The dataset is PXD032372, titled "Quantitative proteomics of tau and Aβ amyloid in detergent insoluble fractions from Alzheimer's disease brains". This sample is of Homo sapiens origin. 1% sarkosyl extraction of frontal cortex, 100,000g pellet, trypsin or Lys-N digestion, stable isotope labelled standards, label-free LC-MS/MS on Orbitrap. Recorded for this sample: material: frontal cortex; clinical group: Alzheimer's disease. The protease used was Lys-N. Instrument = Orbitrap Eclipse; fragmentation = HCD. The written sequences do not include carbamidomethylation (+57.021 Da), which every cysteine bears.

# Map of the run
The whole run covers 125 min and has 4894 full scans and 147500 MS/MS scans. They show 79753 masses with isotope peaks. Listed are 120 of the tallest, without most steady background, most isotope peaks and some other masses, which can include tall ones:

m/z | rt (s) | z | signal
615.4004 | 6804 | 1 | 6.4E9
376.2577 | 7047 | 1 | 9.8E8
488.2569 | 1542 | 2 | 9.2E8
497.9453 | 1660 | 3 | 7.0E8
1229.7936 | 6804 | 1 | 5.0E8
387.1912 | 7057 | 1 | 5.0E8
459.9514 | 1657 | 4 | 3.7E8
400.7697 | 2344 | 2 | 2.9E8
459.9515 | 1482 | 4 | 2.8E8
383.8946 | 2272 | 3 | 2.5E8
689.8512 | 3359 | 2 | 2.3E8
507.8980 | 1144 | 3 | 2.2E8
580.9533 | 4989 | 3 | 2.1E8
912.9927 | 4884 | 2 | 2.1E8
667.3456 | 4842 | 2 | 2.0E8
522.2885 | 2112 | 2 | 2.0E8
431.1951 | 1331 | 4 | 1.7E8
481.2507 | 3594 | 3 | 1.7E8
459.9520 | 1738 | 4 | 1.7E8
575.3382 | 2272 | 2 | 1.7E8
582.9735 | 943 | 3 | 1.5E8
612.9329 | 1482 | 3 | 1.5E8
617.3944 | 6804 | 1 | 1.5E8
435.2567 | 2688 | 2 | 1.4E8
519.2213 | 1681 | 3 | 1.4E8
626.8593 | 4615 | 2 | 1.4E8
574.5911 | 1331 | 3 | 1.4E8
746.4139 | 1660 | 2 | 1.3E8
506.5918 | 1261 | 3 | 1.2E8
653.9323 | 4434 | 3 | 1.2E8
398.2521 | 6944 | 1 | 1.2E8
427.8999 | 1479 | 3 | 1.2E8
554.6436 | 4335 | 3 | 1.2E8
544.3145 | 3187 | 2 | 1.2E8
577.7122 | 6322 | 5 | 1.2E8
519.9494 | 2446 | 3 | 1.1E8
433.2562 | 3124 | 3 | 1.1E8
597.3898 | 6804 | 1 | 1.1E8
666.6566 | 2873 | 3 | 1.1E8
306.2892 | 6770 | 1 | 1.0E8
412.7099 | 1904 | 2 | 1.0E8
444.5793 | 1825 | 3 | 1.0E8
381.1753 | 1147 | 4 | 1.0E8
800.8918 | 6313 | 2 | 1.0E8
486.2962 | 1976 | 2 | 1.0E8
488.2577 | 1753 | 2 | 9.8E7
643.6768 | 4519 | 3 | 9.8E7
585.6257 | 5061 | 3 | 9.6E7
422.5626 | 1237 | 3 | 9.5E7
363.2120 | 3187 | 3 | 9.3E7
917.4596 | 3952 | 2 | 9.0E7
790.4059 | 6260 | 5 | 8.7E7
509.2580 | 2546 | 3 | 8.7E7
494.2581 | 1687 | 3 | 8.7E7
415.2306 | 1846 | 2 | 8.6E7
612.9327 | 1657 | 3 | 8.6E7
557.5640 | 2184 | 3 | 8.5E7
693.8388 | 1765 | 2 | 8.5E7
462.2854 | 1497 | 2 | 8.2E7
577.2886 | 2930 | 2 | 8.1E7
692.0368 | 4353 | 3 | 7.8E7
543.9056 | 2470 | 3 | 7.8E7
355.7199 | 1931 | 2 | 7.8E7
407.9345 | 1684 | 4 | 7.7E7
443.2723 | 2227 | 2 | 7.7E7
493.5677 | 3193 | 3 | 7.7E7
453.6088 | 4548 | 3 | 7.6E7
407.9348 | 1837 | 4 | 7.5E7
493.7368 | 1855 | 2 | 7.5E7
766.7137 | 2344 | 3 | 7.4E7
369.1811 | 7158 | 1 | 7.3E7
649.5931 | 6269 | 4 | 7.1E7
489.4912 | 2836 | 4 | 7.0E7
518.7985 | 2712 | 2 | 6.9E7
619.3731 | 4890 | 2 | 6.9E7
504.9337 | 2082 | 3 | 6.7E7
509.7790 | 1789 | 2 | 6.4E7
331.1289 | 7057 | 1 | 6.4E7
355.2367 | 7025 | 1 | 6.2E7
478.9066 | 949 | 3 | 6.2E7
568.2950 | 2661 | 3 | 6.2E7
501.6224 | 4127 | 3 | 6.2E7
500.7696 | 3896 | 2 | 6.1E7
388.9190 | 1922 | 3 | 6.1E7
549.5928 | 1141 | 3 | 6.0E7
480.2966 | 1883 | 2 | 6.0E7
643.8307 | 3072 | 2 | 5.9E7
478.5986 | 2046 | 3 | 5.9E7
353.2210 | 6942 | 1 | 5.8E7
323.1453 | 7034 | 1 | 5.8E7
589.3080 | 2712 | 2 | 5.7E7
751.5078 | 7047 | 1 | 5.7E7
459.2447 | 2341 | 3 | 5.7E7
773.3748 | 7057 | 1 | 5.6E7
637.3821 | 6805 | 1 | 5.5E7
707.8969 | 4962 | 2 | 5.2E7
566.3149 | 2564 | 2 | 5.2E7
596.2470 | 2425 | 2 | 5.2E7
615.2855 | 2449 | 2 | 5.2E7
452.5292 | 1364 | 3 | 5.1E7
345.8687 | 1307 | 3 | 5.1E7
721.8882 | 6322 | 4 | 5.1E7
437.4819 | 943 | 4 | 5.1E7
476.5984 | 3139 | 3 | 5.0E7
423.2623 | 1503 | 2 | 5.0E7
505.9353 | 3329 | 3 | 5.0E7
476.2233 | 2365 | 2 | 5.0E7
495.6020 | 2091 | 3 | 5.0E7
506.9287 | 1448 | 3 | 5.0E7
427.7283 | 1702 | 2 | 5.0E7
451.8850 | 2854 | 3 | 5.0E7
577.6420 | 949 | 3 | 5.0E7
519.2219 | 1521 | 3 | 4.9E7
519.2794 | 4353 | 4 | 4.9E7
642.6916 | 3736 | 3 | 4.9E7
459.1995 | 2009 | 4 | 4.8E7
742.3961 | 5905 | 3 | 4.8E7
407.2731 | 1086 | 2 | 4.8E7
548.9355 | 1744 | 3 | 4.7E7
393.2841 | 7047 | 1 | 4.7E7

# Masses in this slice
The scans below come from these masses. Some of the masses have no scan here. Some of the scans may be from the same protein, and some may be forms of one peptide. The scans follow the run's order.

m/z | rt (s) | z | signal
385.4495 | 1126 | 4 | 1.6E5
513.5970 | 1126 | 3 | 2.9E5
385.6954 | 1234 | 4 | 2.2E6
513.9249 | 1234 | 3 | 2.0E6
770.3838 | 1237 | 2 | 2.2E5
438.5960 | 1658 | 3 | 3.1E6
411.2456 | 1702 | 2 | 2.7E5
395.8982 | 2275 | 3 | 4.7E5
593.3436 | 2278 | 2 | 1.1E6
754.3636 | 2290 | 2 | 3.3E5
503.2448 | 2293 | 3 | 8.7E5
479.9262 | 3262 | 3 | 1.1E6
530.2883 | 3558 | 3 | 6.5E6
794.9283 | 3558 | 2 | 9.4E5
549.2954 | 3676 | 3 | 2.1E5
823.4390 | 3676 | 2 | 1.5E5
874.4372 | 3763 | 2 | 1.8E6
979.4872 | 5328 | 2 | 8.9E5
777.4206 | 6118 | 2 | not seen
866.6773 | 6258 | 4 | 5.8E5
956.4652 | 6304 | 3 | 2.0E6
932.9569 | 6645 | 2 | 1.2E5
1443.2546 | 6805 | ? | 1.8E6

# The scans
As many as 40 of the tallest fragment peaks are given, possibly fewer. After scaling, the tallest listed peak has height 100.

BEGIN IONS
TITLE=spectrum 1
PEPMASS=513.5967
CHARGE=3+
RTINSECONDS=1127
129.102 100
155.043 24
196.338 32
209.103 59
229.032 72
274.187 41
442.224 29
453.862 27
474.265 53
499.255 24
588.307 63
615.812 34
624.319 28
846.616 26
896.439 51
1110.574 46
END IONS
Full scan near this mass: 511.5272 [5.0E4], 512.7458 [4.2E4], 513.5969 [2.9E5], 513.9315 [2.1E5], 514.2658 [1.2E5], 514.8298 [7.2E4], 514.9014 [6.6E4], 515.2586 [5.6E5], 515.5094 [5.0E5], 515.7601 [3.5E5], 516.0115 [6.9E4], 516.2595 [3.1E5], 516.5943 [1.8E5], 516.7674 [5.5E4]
First choice: KYHTINGHNAEVR, very high, 99%
Fragment assignments: y2 = 274.187 | y4 = 474.265 | y5 = 588.307 | y8 = 896.439 | y10 = 1110.574 | y11^2 = 624.319 | y11-NH3^2 = 615.812

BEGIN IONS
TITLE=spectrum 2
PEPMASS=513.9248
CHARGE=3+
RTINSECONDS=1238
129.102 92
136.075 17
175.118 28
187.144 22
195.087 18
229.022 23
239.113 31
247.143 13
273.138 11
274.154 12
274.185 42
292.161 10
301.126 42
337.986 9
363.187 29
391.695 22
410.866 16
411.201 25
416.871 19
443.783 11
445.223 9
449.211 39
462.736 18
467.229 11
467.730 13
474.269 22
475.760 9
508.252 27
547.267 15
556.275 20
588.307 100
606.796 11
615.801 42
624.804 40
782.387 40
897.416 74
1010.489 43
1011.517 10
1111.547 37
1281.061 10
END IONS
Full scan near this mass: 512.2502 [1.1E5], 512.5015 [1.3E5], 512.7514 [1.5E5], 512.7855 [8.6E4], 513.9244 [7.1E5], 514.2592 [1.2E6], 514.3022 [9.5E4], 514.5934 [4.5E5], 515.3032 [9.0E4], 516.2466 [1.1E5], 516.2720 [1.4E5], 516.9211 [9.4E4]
Against scan 1, this peptide measures about 0.98 Da heavier. The peaks in common include that scan's y2, y4 and y5. Shifted by that mass, divided by the ion's charge: that scan's y8 to 897.416, y10 to 1111.547, y11^2 to 624.804.
First choice: KYHTIN[Deamidated]GHNAEVR, very high, 99%
Fragment assignments: y1 = 175.118 | y2 = 274.185 | y4 = 474.269 | y5 = 588.307 | y6^2 = 363.187 | y7 = 782.387 | y7^2 = 391.695 | y8 = 897.416 | y8^2 = 449.211 | y9 = 1010.489 | y10 = 1111.547 | y10^2 = 556.275 | y11^2 = 624.804 | y11^3 = 416.871 | b2 = 292.161 | y10-H2O^2 = 547.267 | y11-H2O^2 = 615.801 | b2-H2O = 274.154 | b8-H2O^2 = 467.730 | parent-NH3^3 = 508.252 | internal GH = 195.087 | internal HT = 239.113 | internal YH = 301.126 | immonium Y = 136.075

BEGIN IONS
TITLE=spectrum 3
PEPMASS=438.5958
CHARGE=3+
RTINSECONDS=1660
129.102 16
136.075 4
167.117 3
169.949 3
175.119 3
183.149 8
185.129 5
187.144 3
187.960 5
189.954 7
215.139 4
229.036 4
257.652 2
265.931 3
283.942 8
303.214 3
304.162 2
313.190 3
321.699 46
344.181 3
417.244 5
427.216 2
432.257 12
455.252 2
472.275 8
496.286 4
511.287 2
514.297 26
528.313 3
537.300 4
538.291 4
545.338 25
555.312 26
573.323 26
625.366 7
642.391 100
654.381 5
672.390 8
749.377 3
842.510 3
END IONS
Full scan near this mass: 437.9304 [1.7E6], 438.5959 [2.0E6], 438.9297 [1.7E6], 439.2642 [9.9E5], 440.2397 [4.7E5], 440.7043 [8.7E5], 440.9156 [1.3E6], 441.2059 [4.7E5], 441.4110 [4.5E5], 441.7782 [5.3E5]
First choice: KTLETVPLERK, very high, 99%
Fragment assignments: y2 = 303.214 | y3 = 432.257 | y4 = 545.338 | y5 = 642.391 | y5^2 = 321.699 | y7 = 842.510 | b4 = 472.275 | b5 = 573.323 | b6 = 672.390 | y1-H2O = 129.102 | y4-NH3 = 528.313 | y5-NH3 = 625.366 | b4-NH3 = 455.252 | b5-H2O = 555.312 | b6-H2O = 654.381 | internal TL-CO = 187.144 | internal TL = 215.139 | internal TLE = 344.181 | internal ETVP = 427.216 | internal PLER = 496.286

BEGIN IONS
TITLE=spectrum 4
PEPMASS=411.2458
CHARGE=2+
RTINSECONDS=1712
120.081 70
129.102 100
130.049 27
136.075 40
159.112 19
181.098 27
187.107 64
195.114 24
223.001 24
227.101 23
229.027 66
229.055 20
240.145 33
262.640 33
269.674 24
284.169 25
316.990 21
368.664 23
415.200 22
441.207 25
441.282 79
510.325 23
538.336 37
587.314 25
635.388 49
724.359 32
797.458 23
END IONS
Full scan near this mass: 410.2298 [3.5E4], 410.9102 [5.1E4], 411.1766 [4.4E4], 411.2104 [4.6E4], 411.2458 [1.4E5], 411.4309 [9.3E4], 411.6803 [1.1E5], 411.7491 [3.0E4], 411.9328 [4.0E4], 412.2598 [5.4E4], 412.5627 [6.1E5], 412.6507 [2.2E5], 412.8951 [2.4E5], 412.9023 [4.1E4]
First choice: KLGAAPPPA, moderate, 80%
Fragment assignments: y2 = 187.107 | b5 = 441.282 | b6 = 538.336 | b6^2 = 269.674 | b7 = 635.388

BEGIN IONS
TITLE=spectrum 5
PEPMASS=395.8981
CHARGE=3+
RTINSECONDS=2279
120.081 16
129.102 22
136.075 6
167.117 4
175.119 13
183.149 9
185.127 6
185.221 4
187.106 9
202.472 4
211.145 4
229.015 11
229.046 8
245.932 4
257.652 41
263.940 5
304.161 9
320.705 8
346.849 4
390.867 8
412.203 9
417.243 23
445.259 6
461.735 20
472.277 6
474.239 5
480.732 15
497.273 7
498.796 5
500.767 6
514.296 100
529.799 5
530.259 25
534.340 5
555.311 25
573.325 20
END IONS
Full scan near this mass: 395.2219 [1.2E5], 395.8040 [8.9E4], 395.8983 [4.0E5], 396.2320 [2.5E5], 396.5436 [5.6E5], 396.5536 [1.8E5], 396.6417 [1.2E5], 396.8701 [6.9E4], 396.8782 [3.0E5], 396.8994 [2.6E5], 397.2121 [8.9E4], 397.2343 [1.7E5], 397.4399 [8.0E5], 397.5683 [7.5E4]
Relative to scan 3, the neutral mass is about 128.09 Da lighter. The peaks in common include scan 3's b4 and b5. Moved by the same mass, divided by the ion's charge: that scan's y2 to 175.119 (y1 here), y3 to 304.161 (y2 here), y4 to 417.243 (y3 here), y5 to 514.296 (y4 here), y5^2 to 257.652 (y4^2 here).
First choice: KTLETVPLER, very high, 99%
Fragment assignments: y1 = 175.119 | y2 = 304.161 | y3 = 417.243 | y4 = 514.296 | y4^2 = 257.652 | b4 = 472.277 | b5 = 573.325 | y4-NH3 = 497.273 | b5-H2O = 555.311 | internal PL-CO = 183.149 | internal PL = 211.145

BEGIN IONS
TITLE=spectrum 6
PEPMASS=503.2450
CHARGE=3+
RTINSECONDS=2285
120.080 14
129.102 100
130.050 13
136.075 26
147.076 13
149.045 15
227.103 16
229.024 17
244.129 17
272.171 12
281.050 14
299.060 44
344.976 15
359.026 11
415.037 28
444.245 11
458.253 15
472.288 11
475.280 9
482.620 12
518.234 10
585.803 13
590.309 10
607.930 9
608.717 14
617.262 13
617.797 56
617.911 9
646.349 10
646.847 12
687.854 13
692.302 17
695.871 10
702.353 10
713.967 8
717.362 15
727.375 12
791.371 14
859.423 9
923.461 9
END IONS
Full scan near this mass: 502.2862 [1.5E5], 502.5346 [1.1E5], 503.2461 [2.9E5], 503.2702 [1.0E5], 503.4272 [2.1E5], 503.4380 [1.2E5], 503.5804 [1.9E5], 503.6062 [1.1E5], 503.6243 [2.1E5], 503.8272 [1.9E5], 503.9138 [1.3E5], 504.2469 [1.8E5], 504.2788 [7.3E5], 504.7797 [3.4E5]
First choice: KLTDCVVM[Oxidation]RDPAS, high, 90%
Fragment assignments: y6 = 692.302 | y7 = 791.371 | b4 = 458.253 | b6 = 717.362 | b10^2 = 617.797 | y7-CH4SO = 727.375

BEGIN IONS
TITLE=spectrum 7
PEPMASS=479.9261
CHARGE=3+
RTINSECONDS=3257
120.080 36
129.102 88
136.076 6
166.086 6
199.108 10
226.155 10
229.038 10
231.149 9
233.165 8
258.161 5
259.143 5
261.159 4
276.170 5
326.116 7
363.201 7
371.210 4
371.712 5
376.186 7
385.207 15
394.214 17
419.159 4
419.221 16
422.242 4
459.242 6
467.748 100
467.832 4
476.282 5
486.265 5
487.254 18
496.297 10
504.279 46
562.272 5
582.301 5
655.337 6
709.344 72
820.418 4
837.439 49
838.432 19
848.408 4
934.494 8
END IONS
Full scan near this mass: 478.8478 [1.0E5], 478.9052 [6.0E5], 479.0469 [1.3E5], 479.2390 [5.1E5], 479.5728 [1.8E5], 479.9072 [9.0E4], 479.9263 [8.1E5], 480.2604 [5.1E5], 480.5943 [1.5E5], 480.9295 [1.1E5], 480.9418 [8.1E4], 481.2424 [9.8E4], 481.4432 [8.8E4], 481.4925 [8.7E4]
First choice: KFLDPKNRICF, very high, 99%
Fragment assignments: y1 = 166.086 | y2 = 326.116 | y5 = 709.344 | y6 = 837.439 | y6^2 = 419.221 | y7 = 934.494 | y7^2 = 467.748 | y10^2 = 655.337 | b2 = 276.170 | b4 = 504.279 | b7^2 = 422.242 | y6-NH3 = 820.418 | b2-H2O = 258.161 | b2-NH3 = 259.143 | b4-H2O = 486.265 | b4-NH3 = 487.254 | a4 = 476.282 | internal PK = 226.155 | internal FL-CO = 233.165 | internal FL = 261.159 | internal FLD = 376.186 | internal PKNR = 496.297 | immonium F = 120.080

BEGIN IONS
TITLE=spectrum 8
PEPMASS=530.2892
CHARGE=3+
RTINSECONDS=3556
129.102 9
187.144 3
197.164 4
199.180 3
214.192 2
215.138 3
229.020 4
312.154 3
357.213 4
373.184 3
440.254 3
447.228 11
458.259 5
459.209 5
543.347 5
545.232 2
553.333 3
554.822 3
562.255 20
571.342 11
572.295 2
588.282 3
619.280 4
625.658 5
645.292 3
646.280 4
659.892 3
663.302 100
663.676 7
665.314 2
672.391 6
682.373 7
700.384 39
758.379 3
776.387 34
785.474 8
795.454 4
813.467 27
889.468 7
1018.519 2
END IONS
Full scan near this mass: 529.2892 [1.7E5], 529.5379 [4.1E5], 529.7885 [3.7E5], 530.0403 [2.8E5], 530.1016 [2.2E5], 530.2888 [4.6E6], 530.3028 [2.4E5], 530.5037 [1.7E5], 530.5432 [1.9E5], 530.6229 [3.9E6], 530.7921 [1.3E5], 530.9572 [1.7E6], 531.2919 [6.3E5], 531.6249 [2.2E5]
First choice: KIDTIEIITDRQSG, very high, 99%
Fragment assignments: y4 = 447.228 | y5 = 562.255 | y6 = 663.302 | y7 = 776.387 | y8 = 889.468 | y9 = 1018.519 | b3 = 357.213 | b4 = 458.259 | b5 = 571.342 | b6 = 700.384 | b7 = 813.467 | y5-NH3 = 545.232 | y6-H2O = 645.292 | y6-NH3 = 646.280 | y7-H2O = 758.379 | b5-H2O = 553.333 | b6-H2O = 682.373 | b7-H2O = 795.454 | a2 = 214.192 | a5 = 543.347 | a6 = 672.391 | a7 = 785.474 | internal TI-CO = 187.144 | internal TI = 215.138 | internal DTIE = 459.209

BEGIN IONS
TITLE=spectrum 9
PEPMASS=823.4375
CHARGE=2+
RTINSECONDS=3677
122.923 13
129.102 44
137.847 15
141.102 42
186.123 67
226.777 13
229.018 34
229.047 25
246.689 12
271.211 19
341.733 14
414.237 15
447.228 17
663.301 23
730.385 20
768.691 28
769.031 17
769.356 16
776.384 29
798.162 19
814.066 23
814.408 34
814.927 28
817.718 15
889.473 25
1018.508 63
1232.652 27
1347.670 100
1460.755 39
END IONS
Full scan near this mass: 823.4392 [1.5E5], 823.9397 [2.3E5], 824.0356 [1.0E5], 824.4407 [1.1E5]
Against scan 8, this peptide measures about 57.01 Da heavier. Recurring here: scan 8's y4, y6, y7, y8 and y9. Shifted by that mass: that scan's b3 to 414.237 (b4 here).
First choice: GKIDTIEIITDRQSG, very high, 99%
Fragment assignments: y4 = 447.228 | y6 = 663.301 | y7 = 776.384 | y8 = 889.473 | y9 = 1018.508 | y11 = 1232.652 | y12 = 1347.670 | y13 = 1460.755 | b2 = 186.123 | b4 = 414.237 | a3 = 271.211 | parent-NH3^2 = 814.927

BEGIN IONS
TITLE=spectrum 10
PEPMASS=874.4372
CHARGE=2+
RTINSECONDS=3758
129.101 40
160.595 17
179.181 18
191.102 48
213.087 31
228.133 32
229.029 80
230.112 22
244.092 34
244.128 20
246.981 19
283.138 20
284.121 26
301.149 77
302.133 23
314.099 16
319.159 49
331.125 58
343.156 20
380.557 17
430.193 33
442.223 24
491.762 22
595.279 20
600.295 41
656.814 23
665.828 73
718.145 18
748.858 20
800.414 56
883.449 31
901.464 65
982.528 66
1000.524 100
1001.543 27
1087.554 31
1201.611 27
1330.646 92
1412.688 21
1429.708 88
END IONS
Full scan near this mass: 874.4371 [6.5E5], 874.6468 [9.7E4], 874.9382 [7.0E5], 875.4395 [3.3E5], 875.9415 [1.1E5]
First choice: KDIQDSLTVSNEVQTA, very high, 99%
Fragment assignments: y2 = 191.102 | y3 = 319.159 | b2 = 244.128 | b5 = 600.295 | b7 = 800.414 | b8 = 901.464 | b9 = 1000.524 | b10 = 1087.554 | b11 = 1201.611 | b12 = 1330.646 | b12^2 = 665.828 | b13 = 1429.708 | y3-H2O = 301.149 | y3-NH3 = 302.133 | b8-H2O = 883.449 | b8-H2O^2 = 442.223 | b9-H2O = 982.528 | b9-H2O^2 = 491.762 | b12-H2O^2 = 656.814 | b13-NH3 = 1412.688 | internal VQ = 228.133 | internal QT = 230.112 | internal QD = 244.092 | internal QDS = 331.125 | internal VSNE = 430.193

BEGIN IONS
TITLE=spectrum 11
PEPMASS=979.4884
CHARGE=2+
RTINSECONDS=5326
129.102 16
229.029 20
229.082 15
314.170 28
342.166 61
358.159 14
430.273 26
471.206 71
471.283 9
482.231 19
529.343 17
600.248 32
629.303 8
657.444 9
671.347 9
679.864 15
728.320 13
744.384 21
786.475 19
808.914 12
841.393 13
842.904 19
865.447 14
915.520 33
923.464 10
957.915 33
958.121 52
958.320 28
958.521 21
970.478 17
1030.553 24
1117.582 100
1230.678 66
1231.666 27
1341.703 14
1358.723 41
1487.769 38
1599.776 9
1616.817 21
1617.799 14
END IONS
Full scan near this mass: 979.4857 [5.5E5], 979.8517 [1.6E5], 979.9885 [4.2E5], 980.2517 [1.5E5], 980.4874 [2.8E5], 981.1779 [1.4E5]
First choice: [Acetyl]-ADLEEQLSDEEKVRIAA, very high, 99%
Fragment assignments: y4 = 430.273 | y5 = 529.343 | y6 = 657.444 | y7 = 786.475 | y8 = 915.520 | y9 = 1030.553 | y10 = 1117.582 | y11 = 1230.678 | y12 = 1358.723 | y12^2 = 679.864 | y13 = 1487.769 | y13^2 = 744.384 | y14 = 1616.817 | y14^2 = 808.914 | y15^2 = 865.447 | b2 = 229.082 | b3 = 342.166 | b4 = 471.206 | b5 = 600.248 | b6 = 728.320 | b7 = 841.393 | b14^2 = 842.904 | y12-NH3 = 1341.703 | y12-NH3^2 = 671.347 | y14-NH3 = 1599.776 | a3 = 314.170 | parent-H2O^2 = 970.478 | internal DLE = 358.159

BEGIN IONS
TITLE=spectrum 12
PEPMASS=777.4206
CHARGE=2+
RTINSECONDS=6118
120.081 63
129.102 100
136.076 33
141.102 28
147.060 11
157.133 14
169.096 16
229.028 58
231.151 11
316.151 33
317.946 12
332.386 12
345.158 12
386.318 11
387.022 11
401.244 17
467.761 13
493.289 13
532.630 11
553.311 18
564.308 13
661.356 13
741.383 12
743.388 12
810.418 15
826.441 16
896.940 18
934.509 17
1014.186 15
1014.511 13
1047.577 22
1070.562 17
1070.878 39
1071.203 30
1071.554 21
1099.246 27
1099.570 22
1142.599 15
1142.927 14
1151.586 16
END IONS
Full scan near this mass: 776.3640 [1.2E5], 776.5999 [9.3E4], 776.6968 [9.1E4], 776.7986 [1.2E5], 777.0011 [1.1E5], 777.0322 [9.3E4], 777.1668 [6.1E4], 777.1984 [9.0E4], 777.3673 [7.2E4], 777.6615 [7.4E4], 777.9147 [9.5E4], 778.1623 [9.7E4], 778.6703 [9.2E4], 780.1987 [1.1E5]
First choice: none found

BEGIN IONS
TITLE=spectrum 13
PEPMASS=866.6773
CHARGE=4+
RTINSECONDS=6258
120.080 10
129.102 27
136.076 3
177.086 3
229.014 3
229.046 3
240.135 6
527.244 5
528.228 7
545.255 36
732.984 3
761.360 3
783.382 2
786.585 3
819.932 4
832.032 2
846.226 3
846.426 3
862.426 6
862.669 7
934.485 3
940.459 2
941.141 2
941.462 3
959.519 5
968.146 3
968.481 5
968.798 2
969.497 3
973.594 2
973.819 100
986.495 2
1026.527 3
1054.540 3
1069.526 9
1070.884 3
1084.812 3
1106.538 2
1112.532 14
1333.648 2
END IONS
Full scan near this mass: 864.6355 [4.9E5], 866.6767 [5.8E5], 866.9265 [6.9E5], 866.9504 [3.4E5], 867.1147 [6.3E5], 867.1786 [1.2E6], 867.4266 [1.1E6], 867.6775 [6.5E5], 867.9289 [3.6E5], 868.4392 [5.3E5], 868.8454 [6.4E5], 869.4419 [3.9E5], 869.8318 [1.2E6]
First choice: KEATDPRPCEVENAVESWRTSVETALRAYV, high, 90%
Fragment assignments: y14^2 = 819.932 | y17^2 = 969.497 | y18^2 = 1026.527 | y23^2 = 1333.648 | y24^3 = 941.462 | y25^3 = 973.819 | y28^3 = 1069.526 | y29^3 = 1112.532 | b5 = 545.255 | b2-H2O = 240.135 | b5-H2O = 527.244 | b5-NH3 = 528.228 | parent-NH3^4 = 862.426 | immonium Y = 136.076 | parent-NH3^4+i = 862.669

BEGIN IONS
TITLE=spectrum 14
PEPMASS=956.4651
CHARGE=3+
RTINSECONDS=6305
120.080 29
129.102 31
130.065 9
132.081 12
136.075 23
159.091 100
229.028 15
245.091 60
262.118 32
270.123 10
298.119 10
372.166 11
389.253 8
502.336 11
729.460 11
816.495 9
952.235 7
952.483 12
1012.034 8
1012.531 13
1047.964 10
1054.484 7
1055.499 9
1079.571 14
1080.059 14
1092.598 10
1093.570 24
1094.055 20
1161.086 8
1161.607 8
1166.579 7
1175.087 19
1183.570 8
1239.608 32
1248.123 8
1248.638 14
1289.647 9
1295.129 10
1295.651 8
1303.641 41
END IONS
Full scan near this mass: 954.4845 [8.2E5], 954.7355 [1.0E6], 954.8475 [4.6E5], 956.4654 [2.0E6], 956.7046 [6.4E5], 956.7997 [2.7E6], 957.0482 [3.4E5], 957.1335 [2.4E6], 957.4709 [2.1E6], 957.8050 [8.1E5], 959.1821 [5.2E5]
First choice: KLFIGGLSFETTEESLRNYYEQWG, high, 90%
Fragment assignments: y2 = 262.118 | b3 = 389.253 | b4 = 502.336 | b7 = 729.460 | b8 = 816.495 | b10 = 1092.598 | b18^2 = 1012.034 | b20^2 = 1175.087 | b21^2 = 1239.608 | b22^2 = 1303.641 | y3-H2O = 372.166 | b20-NH3^2 = 1166.579 | b22-NH3^2 = 1295.129 | immonium F = 120.080 | immonium Y = 136.075 | immonium W = 159.091 | b18^2+i = 1012.531

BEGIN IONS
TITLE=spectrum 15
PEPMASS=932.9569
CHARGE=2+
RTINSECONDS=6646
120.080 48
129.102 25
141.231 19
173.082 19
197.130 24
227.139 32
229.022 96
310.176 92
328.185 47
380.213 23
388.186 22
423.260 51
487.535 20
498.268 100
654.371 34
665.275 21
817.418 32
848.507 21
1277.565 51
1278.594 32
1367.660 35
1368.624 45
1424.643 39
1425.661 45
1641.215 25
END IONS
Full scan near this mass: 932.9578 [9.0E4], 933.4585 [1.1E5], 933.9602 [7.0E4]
First choice: [Acetyl]-ALTLFDTDEYRPPVW, high, 90%
Fragment assignments: y4 = 498.268 | y5 = 654.371 | y10 = 1277.565 | y11 = 1424.643 | b2 = 227.139 | b3 = 328.185 | b11 = 1367.660 | b3-H2O = 310.176 | b4-H2O = 423.260 | immonium F = 120.080

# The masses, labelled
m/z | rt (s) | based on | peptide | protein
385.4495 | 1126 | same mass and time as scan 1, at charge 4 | KYHTINGHNAEVR | HNRNPA2B1
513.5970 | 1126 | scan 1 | KYHTINGHNAEVR | HNRNPA2B1
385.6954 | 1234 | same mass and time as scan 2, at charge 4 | KYHTIN[Deamidated]GHNAEVR | HNRNPA2B1
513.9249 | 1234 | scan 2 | KYHTIN[Deamidated]GHNAEVR | HNRNPA2B1
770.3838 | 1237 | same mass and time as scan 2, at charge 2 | KYHTIN[Deamidated]GHNAEVR | HNRNPA2B1
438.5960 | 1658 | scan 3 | KTLETVPLERK | HNRNPA2B1
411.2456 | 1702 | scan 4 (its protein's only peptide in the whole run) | KLGAAPPPA (uncertain) | VPS18, if the peptide is right (rests on one peptide)
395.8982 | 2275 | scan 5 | KTLETVPLER | HNRNPA2B1
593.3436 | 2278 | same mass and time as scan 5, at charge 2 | KTLETVPLER | HNRNPA2B1
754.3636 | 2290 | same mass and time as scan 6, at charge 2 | KLTDCVVM[Oxidation]RDPAS | HNRNPA2B1
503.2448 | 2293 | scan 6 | KLTDCVVM[Oxidation]RDPAS | HNRNPA2B1
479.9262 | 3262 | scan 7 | KFLDPKNRICF | CAPZA2
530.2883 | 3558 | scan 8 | KIDTIEIITDRQSG | HNRNPA2B1
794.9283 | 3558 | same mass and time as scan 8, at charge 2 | KIDTIEIITDRQSG | HNRNPA2B1
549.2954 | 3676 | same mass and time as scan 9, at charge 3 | GKIDTIEIITDRQSG | HNRNPA2B1
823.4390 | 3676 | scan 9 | GKIDTIEIITDRQSG | HNRNPA2B1
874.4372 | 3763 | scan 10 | KDIQDSLTVSNEVQTA | CAPZA2
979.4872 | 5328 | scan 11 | [Acetyl]-ADLEEQLSDEEKVRIAA | CAPZA2
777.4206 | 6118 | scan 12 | unassigned | -
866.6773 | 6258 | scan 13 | KEATDPRPCEVENAVESWRTSVETALRAYV | CAPZA2
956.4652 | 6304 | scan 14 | KLFIGGLSFETTEESLRNYYEQWG | HNRNPA2B1
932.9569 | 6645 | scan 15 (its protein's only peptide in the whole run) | [Acetyl]-ALTLFDTDEYRPPVW | CHN1 (rests on one peptide)
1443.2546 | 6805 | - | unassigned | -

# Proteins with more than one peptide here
- Scans 1, 2, 3, 5, 6, 8, 9 and 14: 7 peptides of Heterogeneous nuclear ribonucleoproteins A2/B1 (HNRNPA2B1, P22626). These scans cover residues 3-13, 22-58, 136-150 and 173-185 of its 353 residues.
- Scans 7, 10, 11 and 13: 4 peptides of F-actin-capping protein subunit alpha-2 (CAPZA2, P47755). These scans cover residues 2-18, 86-96, 103-132 and 210-225 of its 286 residues.